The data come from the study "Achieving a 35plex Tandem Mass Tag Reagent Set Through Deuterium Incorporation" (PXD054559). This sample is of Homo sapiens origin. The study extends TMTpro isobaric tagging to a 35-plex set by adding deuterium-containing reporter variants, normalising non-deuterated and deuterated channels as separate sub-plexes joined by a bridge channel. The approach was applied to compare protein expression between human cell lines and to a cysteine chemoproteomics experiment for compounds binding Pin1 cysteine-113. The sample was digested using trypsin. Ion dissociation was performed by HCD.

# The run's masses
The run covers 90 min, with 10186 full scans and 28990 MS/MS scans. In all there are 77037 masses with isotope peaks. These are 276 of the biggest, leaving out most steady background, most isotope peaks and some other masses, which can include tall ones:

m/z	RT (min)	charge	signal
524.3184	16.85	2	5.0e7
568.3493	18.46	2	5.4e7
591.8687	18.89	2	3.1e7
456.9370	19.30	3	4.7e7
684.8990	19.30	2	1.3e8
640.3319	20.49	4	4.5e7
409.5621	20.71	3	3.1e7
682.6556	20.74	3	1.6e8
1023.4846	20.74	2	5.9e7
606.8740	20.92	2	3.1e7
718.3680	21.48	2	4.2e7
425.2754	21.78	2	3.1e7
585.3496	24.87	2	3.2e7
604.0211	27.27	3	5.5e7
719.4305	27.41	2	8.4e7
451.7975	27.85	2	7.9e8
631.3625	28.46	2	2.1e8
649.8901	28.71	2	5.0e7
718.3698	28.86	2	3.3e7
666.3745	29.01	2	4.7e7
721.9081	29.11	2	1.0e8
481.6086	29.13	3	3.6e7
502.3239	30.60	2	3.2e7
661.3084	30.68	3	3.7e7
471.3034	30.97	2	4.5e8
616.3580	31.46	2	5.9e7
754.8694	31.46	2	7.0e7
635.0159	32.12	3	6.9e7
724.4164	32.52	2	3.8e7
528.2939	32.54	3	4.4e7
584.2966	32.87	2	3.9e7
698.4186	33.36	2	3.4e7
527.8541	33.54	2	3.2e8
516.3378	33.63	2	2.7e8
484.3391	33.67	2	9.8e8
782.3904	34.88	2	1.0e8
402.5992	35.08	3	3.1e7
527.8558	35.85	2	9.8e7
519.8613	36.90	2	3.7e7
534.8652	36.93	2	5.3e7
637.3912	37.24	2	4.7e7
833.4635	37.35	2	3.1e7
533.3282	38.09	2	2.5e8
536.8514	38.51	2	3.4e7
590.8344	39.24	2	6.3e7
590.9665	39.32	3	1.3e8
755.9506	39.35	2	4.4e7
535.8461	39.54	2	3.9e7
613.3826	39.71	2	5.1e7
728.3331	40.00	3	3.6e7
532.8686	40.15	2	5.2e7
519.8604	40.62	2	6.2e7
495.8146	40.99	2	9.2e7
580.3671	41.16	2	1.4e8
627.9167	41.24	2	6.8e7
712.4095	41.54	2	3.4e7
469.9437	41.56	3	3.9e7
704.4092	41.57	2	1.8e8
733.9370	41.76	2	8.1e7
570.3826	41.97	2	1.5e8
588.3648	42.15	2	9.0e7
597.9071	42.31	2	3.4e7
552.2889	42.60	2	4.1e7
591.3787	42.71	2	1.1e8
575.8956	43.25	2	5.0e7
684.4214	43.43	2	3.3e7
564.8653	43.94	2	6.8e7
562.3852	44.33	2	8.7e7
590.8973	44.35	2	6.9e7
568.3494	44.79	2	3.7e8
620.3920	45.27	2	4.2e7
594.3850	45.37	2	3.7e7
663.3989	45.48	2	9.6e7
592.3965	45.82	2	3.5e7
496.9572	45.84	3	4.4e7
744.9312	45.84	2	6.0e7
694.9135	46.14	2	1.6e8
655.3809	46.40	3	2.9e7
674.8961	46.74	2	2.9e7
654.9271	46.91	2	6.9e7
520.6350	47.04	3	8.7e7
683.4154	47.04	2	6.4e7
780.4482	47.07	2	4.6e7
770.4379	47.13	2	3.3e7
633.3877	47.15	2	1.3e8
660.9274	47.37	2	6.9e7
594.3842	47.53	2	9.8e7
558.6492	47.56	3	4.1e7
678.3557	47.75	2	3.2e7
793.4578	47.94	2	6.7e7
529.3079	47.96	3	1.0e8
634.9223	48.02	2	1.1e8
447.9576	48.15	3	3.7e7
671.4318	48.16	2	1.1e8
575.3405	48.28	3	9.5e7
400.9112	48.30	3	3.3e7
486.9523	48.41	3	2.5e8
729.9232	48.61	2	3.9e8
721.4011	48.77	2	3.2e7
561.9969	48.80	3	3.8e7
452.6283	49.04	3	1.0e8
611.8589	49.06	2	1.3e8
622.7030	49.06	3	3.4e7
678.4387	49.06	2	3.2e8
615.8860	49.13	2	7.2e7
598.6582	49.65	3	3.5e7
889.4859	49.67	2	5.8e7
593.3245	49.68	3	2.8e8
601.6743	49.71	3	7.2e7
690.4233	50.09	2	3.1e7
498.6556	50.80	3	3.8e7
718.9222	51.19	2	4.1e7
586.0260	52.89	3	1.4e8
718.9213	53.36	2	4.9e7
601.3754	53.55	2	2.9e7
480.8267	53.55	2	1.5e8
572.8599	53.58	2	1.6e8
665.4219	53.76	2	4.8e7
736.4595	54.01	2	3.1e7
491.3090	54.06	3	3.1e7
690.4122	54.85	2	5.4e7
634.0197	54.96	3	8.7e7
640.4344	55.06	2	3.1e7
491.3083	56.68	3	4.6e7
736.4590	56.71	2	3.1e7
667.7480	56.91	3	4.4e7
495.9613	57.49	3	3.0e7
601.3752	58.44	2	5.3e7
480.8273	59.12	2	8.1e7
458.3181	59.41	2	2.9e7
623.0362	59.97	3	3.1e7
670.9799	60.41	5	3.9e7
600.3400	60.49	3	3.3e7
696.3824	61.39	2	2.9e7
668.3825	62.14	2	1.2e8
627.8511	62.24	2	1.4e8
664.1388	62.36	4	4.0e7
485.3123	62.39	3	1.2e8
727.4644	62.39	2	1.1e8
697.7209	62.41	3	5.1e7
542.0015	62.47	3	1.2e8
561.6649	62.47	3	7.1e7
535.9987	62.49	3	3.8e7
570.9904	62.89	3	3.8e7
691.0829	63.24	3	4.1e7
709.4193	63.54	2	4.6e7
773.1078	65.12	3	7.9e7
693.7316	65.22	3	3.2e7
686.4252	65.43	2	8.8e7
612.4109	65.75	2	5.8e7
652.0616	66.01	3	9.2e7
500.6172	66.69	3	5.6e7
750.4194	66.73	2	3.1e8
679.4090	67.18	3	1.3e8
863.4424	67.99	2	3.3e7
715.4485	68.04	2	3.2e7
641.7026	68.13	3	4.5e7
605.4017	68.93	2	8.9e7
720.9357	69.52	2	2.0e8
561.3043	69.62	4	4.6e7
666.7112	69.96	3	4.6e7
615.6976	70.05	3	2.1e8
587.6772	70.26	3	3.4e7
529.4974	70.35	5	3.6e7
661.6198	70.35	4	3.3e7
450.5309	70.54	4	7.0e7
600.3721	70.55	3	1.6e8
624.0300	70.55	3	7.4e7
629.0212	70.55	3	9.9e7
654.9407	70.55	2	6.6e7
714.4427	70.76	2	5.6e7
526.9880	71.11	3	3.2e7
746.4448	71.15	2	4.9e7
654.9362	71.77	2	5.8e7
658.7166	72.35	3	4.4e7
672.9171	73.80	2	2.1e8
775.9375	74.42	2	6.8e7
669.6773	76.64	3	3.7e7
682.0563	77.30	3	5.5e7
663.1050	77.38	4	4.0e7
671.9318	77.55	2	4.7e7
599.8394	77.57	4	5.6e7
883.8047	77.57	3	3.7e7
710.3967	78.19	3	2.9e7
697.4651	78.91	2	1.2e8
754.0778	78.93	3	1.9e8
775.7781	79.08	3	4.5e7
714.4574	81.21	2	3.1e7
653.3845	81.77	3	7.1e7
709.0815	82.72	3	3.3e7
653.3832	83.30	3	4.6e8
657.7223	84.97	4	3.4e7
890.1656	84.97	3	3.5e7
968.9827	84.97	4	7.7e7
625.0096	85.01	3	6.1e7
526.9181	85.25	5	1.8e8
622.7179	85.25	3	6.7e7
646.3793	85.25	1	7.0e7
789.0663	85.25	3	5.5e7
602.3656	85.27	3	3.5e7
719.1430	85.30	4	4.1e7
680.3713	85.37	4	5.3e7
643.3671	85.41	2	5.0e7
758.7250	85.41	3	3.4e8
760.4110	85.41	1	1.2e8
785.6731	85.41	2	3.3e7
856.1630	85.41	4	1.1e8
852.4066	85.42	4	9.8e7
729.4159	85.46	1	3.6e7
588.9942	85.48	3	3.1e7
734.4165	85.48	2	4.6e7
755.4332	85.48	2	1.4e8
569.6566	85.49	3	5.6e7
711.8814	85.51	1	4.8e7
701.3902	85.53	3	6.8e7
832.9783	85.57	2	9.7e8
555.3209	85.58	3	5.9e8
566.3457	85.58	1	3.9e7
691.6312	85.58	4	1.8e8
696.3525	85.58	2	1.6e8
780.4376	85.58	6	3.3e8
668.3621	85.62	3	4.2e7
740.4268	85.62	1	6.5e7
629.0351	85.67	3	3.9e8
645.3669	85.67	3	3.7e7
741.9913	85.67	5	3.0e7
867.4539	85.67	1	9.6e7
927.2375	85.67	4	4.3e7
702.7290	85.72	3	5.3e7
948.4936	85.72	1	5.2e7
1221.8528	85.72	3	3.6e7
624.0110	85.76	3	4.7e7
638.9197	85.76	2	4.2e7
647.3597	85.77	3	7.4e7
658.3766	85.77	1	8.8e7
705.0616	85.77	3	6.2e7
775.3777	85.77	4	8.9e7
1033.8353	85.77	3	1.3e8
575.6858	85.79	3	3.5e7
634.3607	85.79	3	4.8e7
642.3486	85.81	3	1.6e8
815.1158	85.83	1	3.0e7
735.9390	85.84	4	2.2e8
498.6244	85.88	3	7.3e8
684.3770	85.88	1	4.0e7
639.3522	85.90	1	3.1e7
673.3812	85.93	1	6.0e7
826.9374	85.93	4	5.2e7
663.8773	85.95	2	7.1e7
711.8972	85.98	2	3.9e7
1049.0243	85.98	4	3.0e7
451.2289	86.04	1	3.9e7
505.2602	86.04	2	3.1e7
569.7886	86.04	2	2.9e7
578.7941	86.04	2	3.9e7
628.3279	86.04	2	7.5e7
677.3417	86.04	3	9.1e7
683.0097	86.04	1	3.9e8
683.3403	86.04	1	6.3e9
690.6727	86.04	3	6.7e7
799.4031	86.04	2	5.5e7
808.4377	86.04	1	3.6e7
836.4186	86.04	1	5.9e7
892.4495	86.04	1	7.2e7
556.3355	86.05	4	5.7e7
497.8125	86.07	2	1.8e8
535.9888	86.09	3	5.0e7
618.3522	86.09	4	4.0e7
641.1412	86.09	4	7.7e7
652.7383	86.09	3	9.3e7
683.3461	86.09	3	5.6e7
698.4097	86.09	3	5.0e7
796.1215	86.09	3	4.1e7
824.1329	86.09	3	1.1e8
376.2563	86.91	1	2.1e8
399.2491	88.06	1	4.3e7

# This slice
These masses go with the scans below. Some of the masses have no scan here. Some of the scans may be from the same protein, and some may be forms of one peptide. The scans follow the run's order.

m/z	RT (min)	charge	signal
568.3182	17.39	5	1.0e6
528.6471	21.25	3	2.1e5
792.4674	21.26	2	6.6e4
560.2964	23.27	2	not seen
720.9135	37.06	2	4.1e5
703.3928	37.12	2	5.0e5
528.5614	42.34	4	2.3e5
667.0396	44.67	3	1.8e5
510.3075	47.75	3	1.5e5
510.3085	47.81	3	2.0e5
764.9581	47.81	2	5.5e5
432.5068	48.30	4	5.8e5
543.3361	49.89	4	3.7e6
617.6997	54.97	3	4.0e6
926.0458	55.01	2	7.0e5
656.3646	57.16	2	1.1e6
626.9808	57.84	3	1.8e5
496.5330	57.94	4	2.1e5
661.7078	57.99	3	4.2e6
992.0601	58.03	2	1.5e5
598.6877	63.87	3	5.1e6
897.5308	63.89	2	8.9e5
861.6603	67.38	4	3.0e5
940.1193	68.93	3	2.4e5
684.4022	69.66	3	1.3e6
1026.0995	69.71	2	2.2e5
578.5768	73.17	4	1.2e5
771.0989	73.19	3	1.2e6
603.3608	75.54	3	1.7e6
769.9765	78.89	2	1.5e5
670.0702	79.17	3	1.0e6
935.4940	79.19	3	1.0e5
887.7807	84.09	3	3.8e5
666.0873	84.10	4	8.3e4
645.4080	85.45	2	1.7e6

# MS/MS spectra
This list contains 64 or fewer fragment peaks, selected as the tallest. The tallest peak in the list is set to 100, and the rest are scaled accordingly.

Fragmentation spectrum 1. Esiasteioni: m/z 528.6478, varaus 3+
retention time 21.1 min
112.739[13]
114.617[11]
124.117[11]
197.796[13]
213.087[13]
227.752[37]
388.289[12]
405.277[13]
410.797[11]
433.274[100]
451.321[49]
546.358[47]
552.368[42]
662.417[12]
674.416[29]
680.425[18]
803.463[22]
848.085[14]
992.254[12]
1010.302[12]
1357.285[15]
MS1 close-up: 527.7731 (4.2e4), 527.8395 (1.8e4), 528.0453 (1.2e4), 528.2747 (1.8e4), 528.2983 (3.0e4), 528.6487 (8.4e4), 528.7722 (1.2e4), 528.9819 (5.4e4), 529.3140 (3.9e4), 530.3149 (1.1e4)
Proposed sequence: [TMTpro]-QLQETQTK[TMTpro] [0.99]
Assignments:
| m/z | ion |
|---|---|
| 451.321 | y1 |
| 552.368 | y2 |
| 680.425 | y3 |
| 433.274 | b1 |
| 546.358 | b2 |
| 674.416 | b3 |
| 803.463 | b4 |
| 662.417 | y3-18 |
| 405.277 | a1 |

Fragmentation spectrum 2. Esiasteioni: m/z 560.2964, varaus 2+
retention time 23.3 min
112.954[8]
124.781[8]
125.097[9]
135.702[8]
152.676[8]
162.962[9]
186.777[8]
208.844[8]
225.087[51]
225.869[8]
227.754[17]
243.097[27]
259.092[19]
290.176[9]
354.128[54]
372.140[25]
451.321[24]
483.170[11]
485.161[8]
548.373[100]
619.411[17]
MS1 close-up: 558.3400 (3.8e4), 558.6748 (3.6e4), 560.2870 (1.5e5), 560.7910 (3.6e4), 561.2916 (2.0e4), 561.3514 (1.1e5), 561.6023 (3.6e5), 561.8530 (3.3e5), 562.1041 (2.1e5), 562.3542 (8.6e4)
Proposed sequence: [Acetyl]-AEEEAPK[TMTpro] [0.99]
Assignments:
| m/z | ion |
|---|---|
| 451.321 | y1 |
| 548.373 | y2 |
| 619.411 | y3 |
| 243.097 | b2 |
| 372.140 | b3 |
| 225.087 | b2-18 |
| 354.128 | b3-18 |
| 483.170 | b4-18 |
| 259.092 | internal EE |

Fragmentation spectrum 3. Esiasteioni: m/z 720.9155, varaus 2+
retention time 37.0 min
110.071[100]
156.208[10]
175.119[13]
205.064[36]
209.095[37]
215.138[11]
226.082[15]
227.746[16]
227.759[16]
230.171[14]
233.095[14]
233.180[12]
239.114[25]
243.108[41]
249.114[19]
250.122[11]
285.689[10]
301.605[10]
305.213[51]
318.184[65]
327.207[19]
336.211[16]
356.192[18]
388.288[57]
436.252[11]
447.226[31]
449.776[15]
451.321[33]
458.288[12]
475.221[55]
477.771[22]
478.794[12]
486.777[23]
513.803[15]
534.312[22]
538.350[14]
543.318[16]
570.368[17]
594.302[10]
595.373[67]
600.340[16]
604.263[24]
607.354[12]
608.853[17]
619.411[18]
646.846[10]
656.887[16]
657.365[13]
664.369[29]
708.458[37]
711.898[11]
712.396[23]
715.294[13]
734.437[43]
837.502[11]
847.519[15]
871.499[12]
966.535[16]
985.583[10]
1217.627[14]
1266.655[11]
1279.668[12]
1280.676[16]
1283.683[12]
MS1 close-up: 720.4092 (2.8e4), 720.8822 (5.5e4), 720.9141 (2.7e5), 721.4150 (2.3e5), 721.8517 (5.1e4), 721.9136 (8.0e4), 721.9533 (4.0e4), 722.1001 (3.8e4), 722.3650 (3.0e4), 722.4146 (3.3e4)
Proposed sequence: no confident match

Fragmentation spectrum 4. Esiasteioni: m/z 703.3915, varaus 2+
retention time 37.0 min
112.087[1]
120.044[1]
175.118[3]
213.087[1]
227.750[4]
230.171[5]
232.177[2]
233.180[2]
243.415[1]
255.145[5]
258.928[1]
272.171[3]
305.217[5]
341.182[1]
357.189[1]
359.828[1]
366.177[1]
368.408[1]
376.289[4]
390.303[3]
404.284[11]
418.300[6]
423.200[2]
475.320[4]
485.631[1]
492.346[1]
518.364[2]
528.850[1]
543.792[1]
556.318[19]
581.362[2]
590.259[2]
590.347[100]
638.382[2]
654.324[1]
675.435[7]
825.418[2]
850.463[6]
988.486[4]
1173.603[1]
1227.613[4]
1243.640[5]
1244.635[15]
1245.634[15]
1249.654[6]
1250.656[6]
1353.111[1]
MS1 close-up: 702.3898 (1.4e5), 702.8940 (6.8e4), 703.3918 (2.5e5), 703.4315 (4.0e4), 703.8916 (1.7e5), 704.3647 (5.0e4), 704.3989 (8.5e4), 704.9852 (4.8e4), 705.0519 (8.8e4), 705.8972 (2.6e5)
Proposed sequence: [TMTpro]-LYGPDVGQPR [0.99]
Assignments:
| m/z | ion |
|---|---|
| 175.118 | y1 |
| 272.171 | y2 |
| 556.318 | y5 |
| 825.418 | y8 |
| 988.486 | y9 |
| 418.300 | b1 |
| 581.362 | b2 |
| 638.382 | b3 |
| 850.463 | b5 |
| 255.145 | y2-17 |
| 654.324 | y6-17 |
| 390.303 | a1 |
| 112.087 | imm R-17 |
| 305.217 | cleaved tag |

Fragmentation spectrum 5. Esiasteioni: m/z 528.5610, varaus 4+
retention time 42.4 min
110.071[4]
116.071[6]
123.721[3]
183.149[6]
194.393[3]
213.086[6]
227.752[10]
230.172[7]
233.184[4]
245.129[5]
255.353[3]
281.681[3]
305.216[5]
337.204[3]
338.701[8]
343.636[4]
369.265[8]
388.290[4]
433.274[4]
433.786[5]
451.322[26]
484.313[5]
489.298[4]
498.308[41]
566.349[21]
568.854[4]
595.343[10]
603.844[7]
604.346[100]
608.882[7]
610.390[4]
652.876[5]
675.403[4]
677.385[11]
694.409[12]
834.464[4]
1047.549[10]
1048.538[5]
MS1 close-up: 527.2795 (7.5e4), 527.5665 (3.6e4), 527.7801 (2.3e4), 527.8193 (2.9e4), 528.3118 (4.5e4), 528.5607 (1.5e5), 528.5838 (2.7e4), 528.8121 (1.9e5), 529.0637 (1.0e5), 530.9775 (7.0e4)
Proposed sequence: [TMTpro]-K[TMTpro]EEPDPLQDK[TMTpro] [0.99]
Assignments:
| m/z | ion |
|---|---|
| 451.322 | y1 |
| 566.349 | y2 |
| 694.409 | y3 |
| 369.265 | b1^2+ |
| 433.786 | b2^2+ |
| 498.308 | b3^2+ |
| 604.346 | b5^2+ |
| 652.876 | b6^2+ |
| 677.385 | y3-17 |
| 338.701 | y3-18^2+ |
| 489.298 | b3-18^2+ |
| 595.343 | b5-18^2+ |
| 213.086 | internal PD |
| 305.216 | cleaved tag |

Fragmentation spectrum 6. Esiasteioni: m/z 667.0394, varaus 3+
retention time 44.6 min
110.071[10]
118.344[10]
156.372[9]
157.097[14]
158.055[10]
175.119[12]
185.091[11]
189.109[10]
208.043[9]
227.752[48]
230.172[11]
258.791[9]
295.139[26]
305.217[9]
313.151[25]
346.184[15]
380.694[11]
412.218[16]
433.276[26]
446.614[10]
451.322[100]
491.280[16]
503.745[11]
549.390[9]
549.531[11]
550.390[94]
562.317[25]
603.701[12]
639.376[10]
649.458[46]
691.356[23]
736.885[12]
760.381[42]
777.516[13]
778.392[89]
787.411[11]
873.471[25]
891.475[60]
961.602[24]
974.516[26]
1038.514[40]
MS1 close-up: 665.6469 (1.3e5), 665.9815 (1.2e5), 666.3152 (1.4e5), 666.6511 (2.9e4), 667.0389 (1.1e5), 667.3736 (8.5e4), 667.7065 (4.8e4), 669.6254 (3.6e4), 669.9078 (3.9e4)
Proposed sequence: [TMTpro]-QEESLM[Oxidation]PSQVVK[TMTpro] [0.99]
Assignments:
| m/z | ion |
|---|---|
| 451.322 | y1 |
| 550.390 | y2 |
| 649.458 | y3 |
| 777.516 | y4 |
| 961.602 | y6 |
| 433.276 | b1 |
| 562.317 | b2 |
| 691.356 | b3 |
| 778.392 | b4 |
| 891.475 | b5 |
| 1038.514 | b6 |
| 760.381 | b4-18 |
| 873.471 | b5-18 |
| 974.516 | b6-64 |
| 157.097 | internal PS-28 |
| 185.091 | internal PS |
| 295.139 | internal PSQ-18 |
| 313.151 | internal PSQ |
| 412.218 | internal PSQV |
| 305.217 | cleaved tag |

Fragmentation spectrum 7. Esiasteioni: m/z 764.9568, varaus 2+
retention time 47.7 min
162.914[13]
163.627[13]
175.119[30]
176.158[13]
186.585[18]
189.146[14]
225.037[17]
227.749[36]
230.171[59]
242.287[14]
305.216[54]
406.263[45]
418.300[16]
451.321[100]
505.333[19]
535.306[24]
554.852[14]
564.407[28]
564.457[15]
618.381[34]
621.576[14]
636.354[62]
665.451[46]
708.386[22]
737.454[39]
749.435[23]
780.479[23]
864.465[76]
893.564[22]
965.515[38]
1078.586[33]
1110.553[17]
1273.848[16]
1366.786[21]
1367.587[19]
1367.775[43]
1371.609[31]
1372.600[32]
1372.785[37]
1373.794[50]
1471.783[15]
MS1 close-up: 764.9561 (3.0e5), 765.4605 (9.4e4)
Proposed sequence: [TMTpro]-TETIDTLK[TMTpro] [0.99]
Assignments:
| m/z | ion |
|---|---|
| 451.321 | y1 |
| 564.407 | y2 |
| 665.451 | y3 |
| 780.479 | y4 |
| 893.564 | y5 |
| 406.263 | b1 |
| 535.306 | b2 |
| 636.354 | b3 |
| 749.435 | b4 |
| 864.465 | b5 |
| 965.515 | b6 |
| 1078.586 | b7 |
| 305.216 | cleaved tag |

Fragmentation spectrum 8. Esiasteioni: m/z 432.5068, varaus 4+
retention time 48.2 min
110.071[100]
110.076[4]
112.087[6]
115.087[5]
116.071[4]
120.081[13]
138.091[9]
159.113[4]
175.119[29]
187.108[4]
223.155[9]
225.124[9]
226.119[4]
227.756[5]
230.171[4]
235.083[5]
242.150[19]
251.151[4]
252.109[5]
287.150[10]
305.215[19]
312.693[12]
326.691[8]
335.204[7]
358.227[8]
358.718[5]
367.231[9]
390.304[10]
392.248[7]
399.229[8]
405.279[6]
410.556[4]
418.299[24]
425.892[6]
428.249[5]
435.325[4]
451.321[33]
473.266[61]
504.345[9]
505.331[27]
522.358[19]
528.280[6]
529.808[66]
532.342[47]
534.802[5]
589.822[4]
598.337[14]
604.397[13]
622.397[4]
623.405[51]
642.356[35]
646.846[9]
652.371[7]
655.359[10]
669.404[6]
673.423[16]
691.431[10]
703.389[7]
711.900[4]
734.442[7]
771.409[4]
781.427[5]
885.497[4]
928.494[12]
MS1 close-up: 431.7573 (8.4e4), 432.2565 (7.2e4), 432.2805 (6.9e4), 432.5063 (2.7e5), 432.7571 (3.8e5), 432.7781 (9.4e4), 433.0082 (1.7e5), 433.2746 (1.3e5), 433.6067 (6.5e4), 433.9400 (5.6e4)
Proposed sequence: [TMTpro]-LNHIFRPQIER [0.99]
Assignments:
| m/z | ion |
|---|---|
| 175.119 | y1 |
| 642.356 | y5 |
| 473.266 | y7^2+ |
| 529.808 | y8^2+ |
| 598.337 | y9^2+ |
| 399.229 | y9^3+ |
| 655.359 | y10^2+ |
| 418.299 | b1 |
| 532.342 | b2 |
| 669.404 | b3 |
| 335.204 | b3^2+ |
| 528.280 | y4-17 |
| 781.427 | y6-17 |
| 928.494 | y7-17 |
| 589.822 | y9-17^2+ |
| 646.846 | y10-17^2+ |
| 652.371 | b3-17 |
| 326.691 | b3-17^2+ |
| 390.304 | a1 |
| 504.345 | a2 |
| 428.249 | p-17^4+ |
| 223.155 | internal HI-28 |
| 226.119 | internal PQ |
| 242.150 | internal QI |
| 251.151 | internal HI |
| 252.109 | internal NH |
| 110.071 | imm H |
| 112.087 | imm R-17 |
| 120.081 | imm F |
| 305.215 | cleaved tag |

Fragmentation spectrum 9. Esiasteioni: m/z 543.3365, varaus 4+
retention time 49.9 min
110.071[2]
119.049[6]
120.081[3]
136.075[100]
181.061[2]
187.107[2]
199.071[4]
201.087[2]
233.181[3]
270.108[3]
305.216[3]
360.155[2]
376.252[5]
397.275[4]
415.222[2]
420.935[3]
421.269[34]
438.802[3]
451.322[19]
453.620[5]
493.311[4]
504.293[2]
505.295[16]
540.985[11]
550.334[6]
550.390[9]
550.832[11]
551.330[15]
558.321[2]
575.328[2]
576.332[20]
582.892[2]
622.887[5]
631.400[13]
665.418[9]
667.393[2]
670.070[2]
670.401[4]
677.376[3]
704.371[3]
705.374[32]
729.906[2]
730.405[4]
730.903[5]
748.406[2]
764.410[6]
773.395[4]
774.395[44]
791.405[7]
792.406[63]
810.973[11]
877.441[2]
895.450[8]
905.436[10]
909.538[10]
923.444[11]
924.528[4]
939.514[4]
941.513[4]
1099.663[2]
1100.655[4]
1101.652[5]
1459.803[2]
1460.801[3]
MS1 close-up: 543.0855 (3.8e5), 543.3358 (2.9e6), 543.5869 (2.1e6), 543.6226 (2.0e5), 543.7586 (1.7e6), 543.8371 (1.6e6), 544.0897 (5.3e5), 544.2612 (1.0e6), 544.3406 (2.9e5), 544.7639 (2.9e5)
Proposed sequence: [TMTpro]-K[TMTpro]RPVGDPFDVK[TMTpro] [0.95]
Assignments:
| m/z | ion |
|---|---|
| 451.322 | y1 |
| 550.390 | y2 |
| 665.418 | y3 |
| 909.538 | y5 |
| 631.400 | b6^2+ |
| 421.269 | b6^3+ |
| 453.620 | b7^3+ |
| 810.973 | b9^2+ |
| 540.985 | b9^3+ |
| 438.802 | b2-17^2+ |
| 622.887 | b6-17^2+ |
| 270.108 | internal GDP |
| 360.155 | internal DPF |
| 120.081 | imm F |
| 305.216 | cleaved tag |

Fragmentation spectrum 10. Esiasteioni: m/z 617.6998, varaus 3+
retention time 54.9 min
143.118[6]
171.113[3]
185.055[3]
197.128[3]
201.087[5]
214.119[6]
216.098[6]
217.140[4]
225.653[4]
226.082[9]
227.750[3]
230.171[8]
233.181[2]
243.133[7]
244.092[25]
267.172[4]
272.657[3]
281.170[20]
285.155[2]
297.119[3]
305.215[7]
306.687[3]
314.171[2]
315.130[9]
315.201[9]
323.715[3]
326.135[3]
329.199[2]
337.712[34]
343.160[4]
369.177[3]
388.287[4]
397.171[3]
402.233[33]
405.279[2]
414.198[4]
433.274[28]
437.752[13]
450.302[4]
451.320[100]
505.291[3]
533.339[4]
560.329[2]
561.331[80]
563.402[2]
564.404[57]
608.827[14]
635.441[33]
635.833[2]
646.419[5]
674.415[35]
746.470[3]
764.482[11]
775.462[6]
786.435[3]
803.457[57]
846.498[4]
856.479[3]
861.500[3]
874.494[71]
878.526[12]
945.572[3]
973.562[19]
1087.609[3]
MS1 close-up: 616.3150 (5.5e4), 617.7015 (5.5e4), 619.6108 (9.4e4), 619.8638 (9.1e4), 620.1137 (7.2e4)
Proposed sequence: [TMTpro]-QQLEAVNEAIK[TMTpro] [0.99]
Assignments:
| m/z | ion |
|---|---|
| 451.320 | y1 |
| 564.404 | y2 |
| 635.441 | y3 |
| 764.482 | y4 |
| 878.526 | y5 |
| 433.274 | b1 |
| 561.331 | b2 |
| 674.415 | b3 |
| 803.457 | b4 |
| 874.494 | b5 |
| 973.562 | b6 |
| 1087.609 | b7 |
| 746.470 | y4-18 |
| 861.500 | y5-17 |
| 786.435 | b4-17 |
| 856.479 | b5-18 |
| 405.279 | a1 |
| 533.339 | a2 |
| 646.419 | a3 |
| 775.462 | a4 |
| 846.498 | a5 |
| 945.572 | a6 |
| 143.118 | internal AV-28 |
| 171.113 | internal AV |
| 201.087 | internal EA |
| 214.119 | internal VN |
| 216.098 | internal NE-28 |
| 226.082 | internal NE-18 |
| 243.133 | internal LE |
| 244.092 | internal NE |
| 285.155 | internal AVN |
| 297.119 | internal NEA-18 |
| 314.171 | internal LEA |
| 315.130 | internal NEA |
| 343.160 | internal VNE |
| 414.198 | internal EAVN |
| 305.215 | cleaved tag |

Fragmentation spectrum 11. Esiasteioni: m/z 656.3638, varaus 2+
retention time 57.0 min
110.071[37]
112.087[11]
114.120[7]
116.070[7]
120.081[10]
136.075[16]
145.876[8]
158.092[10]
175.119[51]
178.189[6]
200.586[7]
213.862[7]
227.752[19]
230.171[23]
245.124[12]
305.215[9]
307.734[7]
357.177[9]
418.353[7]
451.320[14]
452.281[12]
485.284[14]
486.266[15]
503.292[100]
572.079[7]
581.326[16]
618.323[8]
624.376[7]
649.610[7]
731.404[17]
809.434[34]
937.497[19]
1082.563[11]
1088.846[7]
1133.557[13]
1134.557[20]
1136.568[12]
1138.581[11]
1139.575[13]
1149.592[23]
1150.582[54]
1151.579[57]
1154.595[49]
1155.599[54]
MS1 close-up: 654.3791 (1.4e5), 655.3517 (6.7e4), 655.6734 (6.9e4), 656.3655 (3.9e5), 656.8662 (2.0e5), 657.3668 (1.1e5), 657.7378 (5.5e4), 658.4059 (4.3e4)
Proposed sequence: [TMTpro]-FEIDQLSR [0.99]
Assignments:
| m/z | ion |
|---|---|
| 175.119 | y1 |
| 503.292 | y4 |
| 618.323 | y5 |
| 731.404 | y6 |
| 452.281 | b1 |
| 581.326 | b2 |
| 809.434 | b4 |
| 937.497 | b5 |
| 158.092 | y1-17 |
| 245.124 | y2-17 |
| 485.284 | y4-18 |
| 486.266 | y4-17 |
| 357.177 | internal IDQ |
| 112.087 | imm R-17 |
| 120.081 | imm F |
| 305.215 | cleaved tag |

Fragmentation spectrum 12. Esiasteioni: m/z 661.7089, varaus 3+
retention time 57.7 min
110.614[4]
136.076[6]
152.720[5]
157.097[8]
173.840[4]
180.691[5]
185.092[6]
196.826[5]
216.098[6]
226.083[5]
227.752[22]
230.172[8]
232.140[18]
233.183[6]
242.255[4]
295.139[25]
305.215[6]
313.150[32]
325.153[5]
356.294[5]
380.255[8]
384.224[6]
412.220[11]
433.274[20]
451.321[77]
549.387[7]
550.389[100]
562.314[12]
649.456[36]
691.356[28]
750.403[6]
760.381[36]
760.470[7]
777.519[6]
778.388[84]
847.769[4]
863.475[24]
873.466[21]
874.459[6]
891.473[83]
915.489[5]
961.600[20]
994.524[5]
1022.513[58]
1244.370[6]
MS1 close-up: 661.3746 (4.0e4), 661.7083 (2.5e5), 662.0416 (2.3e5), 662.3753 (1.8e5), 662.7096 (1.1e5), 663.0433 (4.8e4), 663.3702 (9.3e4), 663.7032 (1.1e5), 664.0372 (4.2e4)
Relative to scan 6, this peptide measures about 15.99 Da lighter. Shared peaks include scan 6's b3, b4, b5, y1, y2, y3, y4 and y6. Moved by the same mass: scan 6's b6 to 1022.513.
Proposed sequence: [TMTpro]-QEESLMPSQVVK[TMTpro] [0.99]
Assignments:
| m/z | ion |
|---|---|
| 451.321 | y1 |
| 550.389 | y2 |
| 649.456 | y3 |
| 777.519 | y4 |
| 961.600 | y6 |
| 433.274 | b1 |
| 562.314 | b2 |
| 691.356 | b3 |
| 778.388 | b4 |
| 891.473 | b5 |
| 1022.513 | b6 |
| 760.381 | b4-18 |
| 873.466 | b5-18 |
| 863.475 | a5 |
| 994.524 | a6 |
| 157.097 | internal PS-28 |
| 185.092 | internal PS |
| 216.098 | internal SQ |
| 295.139 | internal PSQ-18 |
| 313.150 | internal PSQ |
| 412.220 | internal PSQV |
| 305.215 | cleaved tag |

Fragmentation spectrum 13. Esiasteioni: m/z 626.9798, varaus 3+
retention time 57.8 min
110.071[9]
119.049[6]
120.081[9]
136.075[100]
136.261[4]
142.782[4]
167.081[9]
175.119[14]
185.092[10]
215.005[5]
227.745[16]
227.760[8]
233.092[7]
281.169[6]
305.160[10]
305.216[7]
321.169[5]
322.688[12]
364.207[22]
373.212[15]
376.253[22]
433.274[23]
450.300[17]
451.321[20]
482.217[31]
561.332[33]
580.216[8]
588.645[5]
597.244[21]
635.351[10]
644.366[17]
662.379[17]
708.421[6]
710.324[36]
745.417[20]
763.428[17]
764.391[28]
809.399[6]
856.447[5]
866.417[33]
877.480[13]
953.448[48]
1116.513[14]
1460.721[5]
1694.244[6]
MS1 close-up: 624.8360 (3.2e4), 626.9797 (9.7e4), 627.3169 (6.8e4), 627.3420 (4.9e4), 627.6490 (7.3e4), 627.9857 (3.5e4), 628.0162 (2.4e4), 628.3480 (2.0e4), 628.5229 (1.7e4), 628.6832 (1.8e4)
Proposed sequence: [TMTpro]-AGQTTYSGVIDC[Carbamidomethyl]FR [0.90]
Assignments:
| m/z | ion |
|---|---|
| 175.119 | y1 |
| 482.217 | y3 |
| 597.244 | y4 |
| 710.324 | y5 |
| 809.399 | y6 |
| 866.417 | y7 |
| 953.448 | y8 |
| 1116.513 | y9 |
| 376.253 | b1 |
| 433.274 | b2 |
| 561.332 | b3 |
| 662.379 | b4 |
| 763.428 | b5 |
| 305.160 | y2-17 |
| 580.216 | y4-17 |
| 644.366 | b4-18 |
| 745.417 | b5-18 |
| 120.081 | imm F |
| 136.075 | imm Y |
| 305.216 | cleaved tag |

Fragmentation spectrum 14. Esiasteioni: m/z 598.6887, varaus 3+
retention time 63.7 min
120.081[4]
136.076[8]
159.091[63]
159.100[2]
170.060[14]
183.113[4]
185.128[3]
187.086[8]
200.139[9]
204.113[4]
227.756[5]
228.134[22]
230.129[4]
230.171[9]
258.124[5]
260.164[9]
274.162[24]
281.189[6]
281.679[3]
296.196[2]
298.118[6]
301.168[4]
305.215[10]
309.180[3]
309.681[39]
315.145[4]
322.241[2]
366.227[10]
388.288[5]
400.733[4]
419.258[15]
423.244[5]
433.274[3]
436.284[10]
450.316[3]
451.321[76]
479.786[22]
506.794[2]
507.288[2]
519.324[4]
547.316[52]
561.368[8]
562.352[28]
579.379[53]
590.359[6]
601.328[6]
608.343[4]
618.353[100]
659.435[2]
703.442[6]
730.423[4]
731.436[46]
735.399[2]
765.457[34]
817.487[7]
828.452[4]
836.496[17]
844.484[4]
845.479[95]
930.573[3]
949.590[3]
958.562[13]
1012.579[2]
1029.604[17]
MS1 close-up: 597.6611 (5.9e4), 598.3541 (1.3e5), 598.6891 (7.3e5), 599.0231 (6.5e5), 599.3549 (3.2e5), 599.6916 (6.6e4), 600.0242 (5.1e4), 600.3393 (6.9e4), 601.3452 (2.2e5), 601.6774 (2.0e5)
Proposed sequence: [TMTpro]-NQALNIAWQK[TMTpro] [0.99]
Assignments:
| m/z | ion |
|---|---|
| 451.321 | y1 |
| 579.379 | y2 |
| 765.457 | y3 |
| 836.496 | y4 |
| 949.590 | y5 |
| 419.258 | b1 |
| 547.316 | b2 |
| 618.353 | b3 |
| 731.436 | b4 |
| 845.479 | b5 |
| 958.562 | b6 |
| 1029.604 | b7 |
| 561.368 | y2-18 |
| 562.352 | y2-17 |
| 281.679 | y2-17^2+ |
| 601.328 | b3-17 |
| 828.452 | b5-17 |
| 1012.579 | b7-17 |
| 519.324 | a2 |
| 590.359 | a3 |
| 703.442 | a4 |
| 817.487 | a5 |
| 930.573 | a6 |
| 185.128 | internal AL |
| 200.139 | internal LN-28 |
| 228.134 | internal LN |
| 230.129 | internal AW-28 |
| 258.124 | internal AW |
| 315.145 | internal WQ |
| 159.091 | imm W |
| 305.215 | cleaved tag |

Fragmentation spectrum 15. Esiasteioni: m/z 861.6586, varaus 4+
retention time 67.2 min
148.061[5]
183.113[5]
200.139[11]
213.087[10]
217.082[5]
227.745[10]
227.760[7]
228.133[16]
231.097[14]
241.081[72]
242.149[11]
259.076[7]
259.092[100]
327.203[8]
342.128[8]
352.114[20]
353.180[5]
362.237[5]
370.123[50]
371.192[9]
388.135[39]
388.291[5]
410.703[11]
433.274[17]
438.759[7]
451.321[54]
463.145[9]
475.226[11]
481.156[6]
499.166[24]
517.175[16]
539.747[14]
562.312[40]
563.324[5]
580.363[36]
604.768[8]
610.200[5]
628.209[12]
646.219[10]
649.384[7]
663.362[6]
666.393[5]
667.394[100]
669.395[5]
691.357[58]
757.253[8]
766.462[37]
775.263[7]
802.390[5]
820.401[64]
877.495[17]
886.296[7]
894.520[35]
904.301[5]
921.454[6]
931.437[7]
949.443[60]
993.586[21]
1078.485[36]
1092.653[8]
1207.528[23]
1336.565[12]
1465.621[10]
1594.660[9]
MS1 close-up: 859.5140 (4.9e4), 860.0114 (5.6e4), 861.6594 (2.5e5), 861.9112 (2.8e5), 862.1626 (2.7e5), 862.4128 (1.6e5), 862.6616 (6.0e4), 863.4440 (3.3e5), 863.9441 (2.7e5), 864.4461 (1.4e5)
Proposed sequence: [TMTpro]-GAEEEEEEEEEEEEELQVVQVSEK[TMTpro] [0.99]
Assignments:
| m/z | ion |
|---|---|
| 451.321 | y1 |
| 580.363 | y2 |
| 667.394 | y3 |
| 766.462 | y4 |
| 894.520 | y5 |
| 993.586 | y6 |
| 1092.653 | y7 |
| 362.237 | b1 |
| 433.274 | b2 |
| 562.312 | b3 |
| 691.357 | b4 |
| 820.401 | b5 |
| 949.443 | b6 |
| 1078.485 | b7 |
| 1207.528 | b8 |
| 1336.565 | b9 |
| 1465.621 | b10 |
| 1594.660 | b11 |
| 649.384 | y3-18 |
| 877.495 | y5-17 |
| 438.759 | y5-18^2+ |
| 802.390 | b5-18 |
| 931.437 | b6-18 |
| 663.362 | a4 |
| 921.454 | a6 |
| 200.139 | internal QV-28 |
| 217.082 | internal SE |
| 228.133 | internal QV |
| 231.097 | internal EE-28 |
| 241.081 | internal EE-18 |
| 242.149 | internal LQ |
| 259.092 | internal EE |
| 327.203 | internal QVV |
| 353.180 | internal ELQ-18 |
| 370.123 | internal EEE-18 |
| 371.192 | internal ELQ |
| 388.135 | internal EEE |
| 517.175 | internal EEEE |

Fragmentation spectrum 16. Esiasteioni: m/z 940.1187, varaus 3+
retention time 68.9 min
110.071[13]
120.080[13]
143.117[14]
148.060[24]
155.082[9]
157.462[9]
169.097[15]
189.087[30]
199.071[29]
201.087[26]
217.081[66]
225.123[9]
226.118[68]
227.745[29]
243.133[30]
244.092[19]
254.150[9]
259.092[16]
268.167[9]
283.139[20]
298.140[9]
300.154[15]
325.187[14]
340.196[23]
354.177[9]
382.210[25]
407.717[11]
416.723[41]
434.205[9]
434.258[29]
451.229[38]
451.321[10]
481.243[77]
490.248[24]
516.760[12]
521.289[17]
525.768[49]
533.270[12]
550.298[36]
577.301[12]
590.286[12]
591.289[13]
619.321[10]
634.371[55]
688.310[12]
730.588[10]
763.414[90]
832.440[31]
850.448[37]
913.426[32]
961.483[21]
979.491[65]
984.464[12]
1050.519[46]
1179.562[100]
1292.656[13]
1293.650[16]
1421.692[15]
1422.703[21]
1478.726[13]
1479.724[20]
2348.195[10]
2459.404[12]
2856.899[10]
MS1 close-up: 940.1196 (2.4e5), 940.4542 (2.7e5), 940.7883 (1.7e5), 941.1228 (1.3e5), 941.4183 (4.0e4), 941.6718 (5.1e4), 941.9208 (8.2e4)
Proposed sequence: [TMTpro]-ESLESEAELEGLQDAPAGPQVSEE [0.99]
Assignments:
| m/z | ion |
|---|---|
| 148.060 | y1 |
| 688.310 | y6 |
| 913.426 | y9 |
| 984.464 | y10 |
| 434.258 | b1 |
| 521.289 | b2 |
| 634.371 | b3 |
| 763.414 | b4 |
| 850.448 | b5 |
| 979.491 | b6 |
| 1050.519 | b7 |
| 1179.562 | b8 |
| 1292.656 | b9 |
| 1421.692 | b10 |
| 1478.726 | b11 |
| 259.092 | y2-18 |
| 832.440 | b5-18 |
| 961.483 | b6-18 |
| 226.118 | internal PAG |
| 283.139 | internal GPQ |
| 300.154 | internal LEG |
| 325.187 | internal PQV |
| 354.177 | internal AGPQ |
| 382.210 | internal GPQV |
| 451.229 | internal PAGPQ |
| 550.298 | internal PAGPQV |
| 1293.650 | b9 isotope |
| 1422.703 | b10 isotope |
| 1479.724 | b11 isotope |

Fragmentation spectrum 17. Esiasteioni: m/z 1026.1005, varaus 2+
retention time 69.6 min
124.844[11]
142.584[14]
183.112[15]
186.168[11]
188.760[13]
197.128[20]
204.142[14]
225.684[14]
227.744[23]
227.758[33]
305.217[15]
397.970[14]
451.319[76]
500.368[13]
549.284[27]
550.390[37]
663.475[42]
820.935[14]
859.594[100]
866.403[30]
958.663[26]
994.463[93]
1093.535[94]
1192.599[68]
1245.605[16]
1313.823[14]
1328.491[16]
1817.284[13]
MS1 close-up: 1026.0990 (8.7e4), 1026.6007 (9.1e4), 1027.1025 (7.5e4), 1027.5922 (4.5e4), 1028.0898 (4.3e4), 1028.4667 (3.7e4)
Proposed sequence: [TMTpro]-EDTSEQVVPVLVK[TMTpro] [0.99]
Assignments:
| m/z | ion |
|---|---|
| 451.319 | y1 |
| 550.390 | y2 |
| 663.475 | y3 |
| 859.594 | y5 |
| 958.663 | y6 |
| 549.284 | b2 |
| 866.403 | b5 |
| 994.463 | b6 |
| 1093.535 | b7 |
| 1192.599 | b8 |
| 197.128 | internal VP |
| 305.217 | cleaved tag |

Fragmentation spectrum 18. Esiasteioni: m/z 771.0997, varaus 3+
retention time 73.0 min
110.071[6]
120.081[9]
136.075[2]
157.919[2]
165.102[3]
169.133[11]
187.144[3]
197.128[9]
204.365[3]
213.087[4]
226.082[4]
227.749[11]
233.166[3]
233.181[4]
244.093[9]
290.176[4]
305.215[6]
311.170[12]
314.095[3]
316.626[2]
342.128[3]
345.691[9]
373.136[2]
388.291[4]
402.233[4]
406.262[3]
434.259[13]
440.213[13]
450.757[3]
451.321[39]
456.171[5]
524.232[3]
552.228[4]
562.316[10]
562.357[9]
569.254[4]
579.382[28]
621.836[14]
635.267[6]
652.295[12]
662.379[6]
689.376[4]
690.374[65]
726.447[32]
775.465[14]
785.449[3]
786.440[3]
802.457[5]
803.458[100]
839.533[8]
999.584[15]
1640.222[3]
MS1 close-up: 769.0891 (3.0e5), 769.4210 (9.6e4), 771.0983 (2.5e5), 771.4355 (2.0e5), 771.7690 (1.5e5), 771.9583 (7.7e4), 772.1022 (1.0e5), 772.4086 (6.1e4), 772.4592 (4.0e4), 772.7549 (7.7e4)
Proposed sequence: [TMTpro]-EQQLPVNEETLFQK[TMTpro] [0.99]
Assignments:
| m/z | ion |
|---|---|
| 451.321 | y1 |
| 579.382 | y2 |
| 726.447 | y3 |
| 839.533 | y4 |
| 434.259 | b1 |
| 562.316 | b2 |
| 690.374 | b3 |
| 803.458 | b4 |
| 999.584 | b6 |
| 562.357 | y2-17 |
| 802.457 | y11-18^2+ |
| 785.449 | b4-18 |
| 786.440 | b4-17 |
| 406.262 | a1 |
| 662.379 | a3 |
| 775.465 | a4 |
| 169.133 | internal PV-28 |
| 197.128 | internal PV |
| 226.082 | internal NE-18 |
| 244.093 | internal NE |
| 311.170 | internal PVN |
| 373.136 | internal NEE |
| 440.213 | internal PVNE |
| 569.254 | internal PVNEE |
| 120.081 | imm F |
| 305.215 | cleaved tag |

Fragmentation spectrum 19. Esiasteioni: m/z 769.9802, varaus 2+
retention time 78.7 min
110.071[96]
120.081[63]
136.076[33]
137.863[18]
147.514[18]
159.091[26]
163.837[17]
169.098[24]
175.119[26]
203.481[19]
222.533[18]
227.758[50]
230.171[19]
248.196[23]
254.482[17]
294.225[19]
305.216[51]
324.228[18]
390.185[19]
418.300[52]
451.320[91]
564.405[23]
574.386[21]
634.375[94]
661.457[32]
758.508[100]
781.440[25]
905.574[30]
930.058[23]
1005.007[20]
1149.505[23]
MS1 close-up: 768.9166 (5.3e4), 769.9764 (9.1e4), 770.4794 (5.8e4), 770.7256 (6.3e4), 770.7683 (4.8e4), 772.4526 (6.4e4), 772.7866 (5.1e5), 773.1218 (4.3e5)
Proposed sequence: [TMTpro]-LTDFPPIK[TMTpro] [0.90]
Assignments:
| m/z | ion |
|---|---|
| 451.320 | y1 |
| 564.405 | y2 |
| 661.457 | y3 |
| 758.508 | y4 |
| 905.574 | y5 |
| 418.300 | b1 |
| 634.375 | b3 |
| 781.440 | b4 |
| 120.081 | imm F |
| 305.216 | cleaved tag |

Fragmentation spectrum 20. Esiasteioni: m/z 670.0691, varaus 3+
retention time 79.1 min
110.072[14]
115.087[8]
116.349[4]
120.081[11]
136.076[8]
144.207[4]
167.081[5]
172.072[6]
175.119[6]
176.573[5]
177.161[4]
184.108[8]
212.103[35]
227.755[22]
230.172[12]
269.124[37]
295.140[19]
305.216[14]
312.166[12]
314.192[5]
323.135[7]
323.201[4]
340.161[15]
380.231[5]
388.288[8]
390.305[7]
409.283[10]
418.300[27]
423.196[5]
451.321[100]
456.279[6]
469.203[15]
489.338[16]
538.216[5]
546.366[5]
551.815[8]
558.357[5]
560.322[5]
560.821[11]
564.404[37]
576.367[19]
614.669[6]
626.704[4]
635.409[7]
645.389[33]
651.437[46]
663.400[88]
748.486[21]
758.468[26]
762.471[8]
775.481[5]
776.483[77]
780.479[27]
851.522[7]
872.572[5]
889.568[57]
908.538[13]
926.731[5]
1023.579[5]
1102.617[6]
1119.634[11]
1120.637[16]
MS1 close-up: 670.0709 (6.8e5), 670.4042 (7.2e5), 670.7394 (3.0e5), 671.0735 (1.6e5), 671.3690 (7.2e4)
Proposed sequence: [TMTpro]-LASSILPNGAESLK[TMTpro] [0.99]
Assignments:
| m/z | ion |
|---|---|
| 451.321 | y1 |
| 564.404 | y2 |
| 651.437 | y3 |
| 780.479 | y4 |
| 851.522 | y5 |
| 908.538 | y6 |
| 1119.634 | y8 |
| 560.322 | y8^2+ |
| 418.300 | b1 |
| 489.338 | b2 |
| 576.367 | b3 |
| 663.400 | b4 |
| 776.483 | b5 |
| 889.568 | b6 |
| 762.471 | y4-18 |
| 1102.617 | y8-17 |
| 558.357 | b3-18 |
| 645.389 | b4-18 |
| 758.468 | b5-18 |
| 390.305 | a1 |
| 635.409 | a4 |
| 748.486 | a5 |
| 172.072 | internal NG |
| 184.108 | internal PN-28 |
| 212.103 | internal PN |
| 269.124 | internal PNG |
| 340.161 | internal PNGA |
| 469.203 | internal PNGAE |
| 305.216 | cleaved tag |

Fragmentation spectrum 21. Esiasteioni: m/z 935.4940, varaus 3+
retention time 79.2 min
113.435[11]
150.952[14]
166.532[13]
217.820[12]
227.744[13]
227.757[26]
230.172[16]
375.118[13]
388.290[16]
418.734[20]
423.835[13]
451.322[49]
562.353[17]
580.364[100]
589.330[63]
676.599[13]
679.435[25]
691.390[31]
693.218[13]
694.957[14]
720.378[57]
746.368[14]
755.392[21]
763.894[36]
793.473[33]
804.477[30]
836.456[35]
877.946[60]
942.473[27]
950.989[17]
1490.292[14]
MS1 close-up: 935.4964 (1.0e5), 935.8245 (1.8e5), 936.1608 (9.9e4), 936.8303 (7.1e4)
Proposed sequence: [TMTpro]-YRPDLIDFDSLDEQNVEK[TMTpro] [0.99]
Assignments:
| m/z | ion |
|---|---|
| 451.322 | y1 |
| 580.364 | y2 |
| 679.435 | y3 |
| 793.473 | y4 |
| 836.456 | b4 |
| 418.734 | b4^2+ |
| 589.330 | b7^2+ |
| 720.378 | b9^2+ |
| 763.894 | b10^2+ |
| 877.946 | b12^2+ |
| 942.473 | b13^2+ |
| 562.353 | y2-18 |
| 755.392 | b10-17^2+ |

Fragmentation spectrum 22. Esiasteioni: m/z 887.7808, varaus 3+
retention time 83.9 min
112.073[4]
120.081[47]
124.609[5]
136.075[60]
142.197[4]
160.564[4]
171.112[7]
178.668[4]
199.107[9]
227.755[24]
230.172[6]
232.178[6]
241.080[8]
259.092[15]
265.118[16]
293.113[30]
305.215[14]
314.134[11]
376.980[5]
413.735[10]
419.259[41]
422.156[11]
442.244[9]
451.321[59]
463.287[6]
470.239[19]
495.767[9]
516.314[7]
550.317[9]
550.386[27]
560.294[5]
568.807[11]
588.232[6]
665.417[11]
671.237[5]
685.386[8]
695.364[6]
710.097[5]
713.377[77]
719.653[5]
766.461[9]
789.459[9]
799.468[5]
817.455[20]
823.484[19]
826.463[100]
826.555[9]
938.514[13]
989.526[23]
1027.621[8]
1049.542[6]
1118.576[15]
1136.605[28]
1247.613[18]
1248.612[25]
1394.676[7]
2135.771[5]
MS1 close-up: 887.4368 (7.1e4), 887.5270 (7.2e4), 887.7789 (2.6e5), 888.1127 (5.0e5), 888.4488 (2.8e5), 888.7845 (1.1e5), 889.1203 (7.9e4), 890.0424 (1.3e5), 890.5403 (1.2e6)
Proposed sequence: [TMTpro]-TGSYIYEEFMPTDGTDVK[TMTpro] [0.99]
Assignments:
| m/z | ion |
|---|---|
| 451.321 | y1 |
| 550.386 | y2 |
| 665.417 | y3 |
| 766.461 | y4 |
| 823.484 | y5 |
| 938.514 | y6 |
| 1136.605 | y8 |
| 568.807 | y8^2+ |
| 463.287 | b2 |
| 550.317 | b3 |
| 713.377 | b4 |
| 826.463 | b5 |
| 989.526 | b6 |
| 1118.576 | b7 |
| 1247.613 | b8 |
| 1394.676 | b9 |
| 560.294 | y8-17^2+ |
| 695.364 | b4-18 |
| 685.386 | a4 |
| 171.112 | internal PT-28 |
| 199.107 | internal PT |
| 241.080 | internal EE-18 |
| 259.092 | internal EE |
| 265.118 | internal YE-28 |
| 293.113 | internal YE |
| 314.134 | internal PTD |
| 422.156 | internal YEE |
| 120.081 | imm F |
| 136.075 | imm Y |
| 305.215 | cleaved tag |
| 1248.612 | b8 isotope |

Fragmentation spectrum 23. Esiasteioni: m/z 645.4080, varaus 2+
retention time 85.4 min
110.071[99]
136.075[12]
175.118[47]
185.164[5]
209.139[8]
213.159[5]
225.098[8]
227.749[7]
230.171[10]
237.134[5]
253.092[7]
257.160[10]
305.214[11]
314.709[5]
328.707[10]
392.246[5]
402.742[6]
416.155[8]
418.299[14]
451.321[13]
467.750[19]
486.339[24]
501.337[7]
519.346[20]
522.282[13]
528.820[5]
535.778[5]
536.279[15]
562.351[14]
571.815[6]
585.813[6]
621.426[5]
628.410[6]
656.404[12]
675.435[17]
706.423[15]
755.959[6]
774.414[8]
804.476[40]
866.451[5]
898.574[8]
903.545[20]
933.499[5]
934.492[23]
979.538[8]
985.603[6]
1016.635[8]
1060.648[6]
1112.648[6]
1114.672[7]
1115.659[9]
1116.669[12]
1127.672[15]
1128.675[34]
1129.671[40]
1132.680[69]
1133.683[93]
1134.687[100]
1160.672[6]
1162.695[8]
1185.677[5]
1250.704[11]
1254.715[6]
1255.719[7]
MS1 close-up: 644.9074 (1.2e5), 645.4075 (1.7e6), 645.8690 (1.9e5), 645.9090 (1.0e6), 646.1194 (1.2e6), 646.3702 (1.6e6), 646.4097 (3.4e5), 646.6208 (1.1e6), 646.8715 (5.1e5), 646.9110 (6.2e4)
Proposed sequence: [TMTpro]-SGLLEVLVR [0.99]
Assignments:
| m/z | ion |
|---|---|
| 175.118 | y1 |
| 486.339 | y4 |
| 898.574 | y8 |
| 392.246 | b1 |
| 562.351 | b3 |
| 675.435 | b4 |
| 804.476 | b5 |
| 903.545 | b6 |
| 1016.635 | b7 |
| 257.160 | y2-17 |
| 305.214 | cleaved tag |

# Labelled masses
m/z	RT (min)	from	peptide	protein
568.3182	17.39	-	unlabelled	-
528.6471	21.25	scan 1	[TMTpro]-QLQETQTK[TMTpro]	KIF15
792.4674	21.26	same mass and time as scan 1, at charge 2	[TMTpro]-QLQETQTK[TMTpro]	KIF15
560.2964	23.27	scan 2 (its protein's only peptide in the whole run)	[Acetyl]-AEEEAPK[TMTpro]	FZD1 (rests on one peptide)
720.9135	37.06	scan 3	unlabelled	-
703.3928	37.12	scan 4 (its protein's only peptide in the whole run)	[TMTpro]-LYGPDVGQPR	HPSE (rests on one peptide)
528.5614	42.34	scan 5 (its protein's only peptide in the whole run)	[TMTpro]-K[TMTpro]EEPDPLQDK[TMTpro]	FAM210A (rests on one peptide)
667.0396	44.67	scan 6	[TMTpro]-QEESLM[Oxidation]PSQVVK[TMTpro]	EHD1
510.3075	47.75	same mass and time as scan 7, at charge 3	[TMTpro]-TETIDTLK[TMTpro]	KIF15
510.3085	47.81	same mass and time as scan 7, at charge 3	[TMTpro]-TETIDTLK[TMTpro]	KIF15
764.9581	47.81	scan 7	[TMTpro]-TETIDTLK[TMTpro]	KIF15
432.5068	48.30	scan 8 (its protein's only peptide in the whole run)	[TMTpro]-LNHIFRPQIER	BOD1 (rests on one peptide)
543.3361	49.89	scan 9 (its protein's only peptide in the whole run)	[TMTpro]-K[TMTpro]RPVGDPFDVK[TMTpro]	ALDH1A3 (rests on one peptide)
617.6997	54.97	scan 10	[TMTpro]-QQLEAVNEAIK[TMTpro]	SMC2
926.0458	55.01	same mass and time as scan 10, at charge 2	[TMTpro]-QQLEAVNEAIK[TMTpro]	SMC2
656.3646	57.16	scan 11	[TMTpro]-FEIDQLSR	KIF15
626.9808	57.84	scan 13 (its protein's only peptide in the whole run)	[TMTpro]-AGQTTYSGVIDC[Carbamidomethyl]FR	SLC25A13 (or a close relative) (rests on one peptide)
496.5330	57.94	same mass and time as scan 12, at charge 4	[TMTpro]-QEESLMPSQVVK[TMTpro]	EHD1
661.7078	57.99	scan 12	[TMTpro]-QEESLMPSQVVK[TMTpro]	EHD1
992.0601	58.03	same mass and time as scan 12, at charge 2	[TMTpro]-QEESLMPSQVVK[TMTpro]	EHD1
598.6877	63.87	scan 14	[TMTpro]-NQALNIAWQK[TMTpro]	SMC2
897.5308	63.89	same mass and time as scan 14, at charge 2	[TMTpro]-NQALNIAWQK[TMTpro]	SMC2
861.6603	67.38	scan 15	[TMTpro]-GAEEEEEEEEEEEEELQVVQVSEK[TMTpro]	TIMELESS
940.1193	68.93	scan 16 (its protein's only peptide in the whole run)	[TMTpro]-ESLESEAELEGLQDAPAGPQVSEE	ANKMY2 (rests on one peptide)
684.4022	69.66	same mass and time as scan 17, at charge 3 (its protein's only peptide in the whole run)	[TMTpro]-EDTSEQVVPVLVK[TMTpro]	ABCC1 (rests on one peptide)
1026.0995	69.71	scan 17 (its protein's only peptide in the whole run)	[TMTpro]-EDTSEQVVPVLVK[TMTpro]	ABCC1 (rests on one peptide)
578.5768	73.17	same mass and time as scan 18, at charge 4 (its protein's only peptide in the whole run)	[TMTpro]-EQQLPVNEETLFQK[TMTpro]	POGZ (rests on one peptide)
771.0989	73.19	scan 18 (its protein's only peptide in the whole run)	[TMTpro]-EQQLPVNEETLFQK[TMTpro]	POGZ (rests on one peptide)
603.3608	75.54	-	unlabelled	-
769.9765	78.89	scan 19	[TMTpro]-LTDFPPIK[TMTpro]	BCKDK
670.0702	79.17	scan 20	[TMTpro]-LASSILPNGAESLK[TMTpro]	TIMELESS
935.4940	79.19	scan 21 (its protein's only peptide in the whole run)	[TMTpro]-YRPDLIDFDSLDEQNVEK[TMTpro]	MICAL3 (rests on one peptide)
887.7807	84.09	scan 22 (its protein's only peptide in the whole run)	[TMTpro]-TGSYIYEEFMPTDGTDVK[TMTpro]	PPIP5K2 (or a close relative) (rests on one peptide)
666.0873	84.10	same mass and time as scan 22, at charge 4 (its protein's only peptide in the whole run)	[TMTpro]-TGSYIYEEFMPTDGTDVK[TMTpro]	PPIP5K2 (or a close relative) (rests on one peptide)
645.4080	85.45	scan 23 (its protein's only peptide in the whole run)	[TMTpro]-SGLLEVLVR	SNTB1 (rests on one peptide)

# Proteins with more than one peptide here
- Scans 1, 7 and 11: 3 peptides of Kinesin-like protein KIF15 (KIF15, Q9NS87). These scans cover residues 785-792, 876-883 and 1002-1009 of its 1388 residues.
- Scans 10 and 14: 2 peptides of Structural maintenance of chromosomes protein 2 (SMC2, O95347). These scans cover residues 838-848 and 1027-1036 of its 1197 residues.
- Scans 15 and 20: 2 peptides of Protein timeless homolog (TIMELESS, Q9UNS1). These scans cover residues 664-687 and 951-964 of its 1208 residues.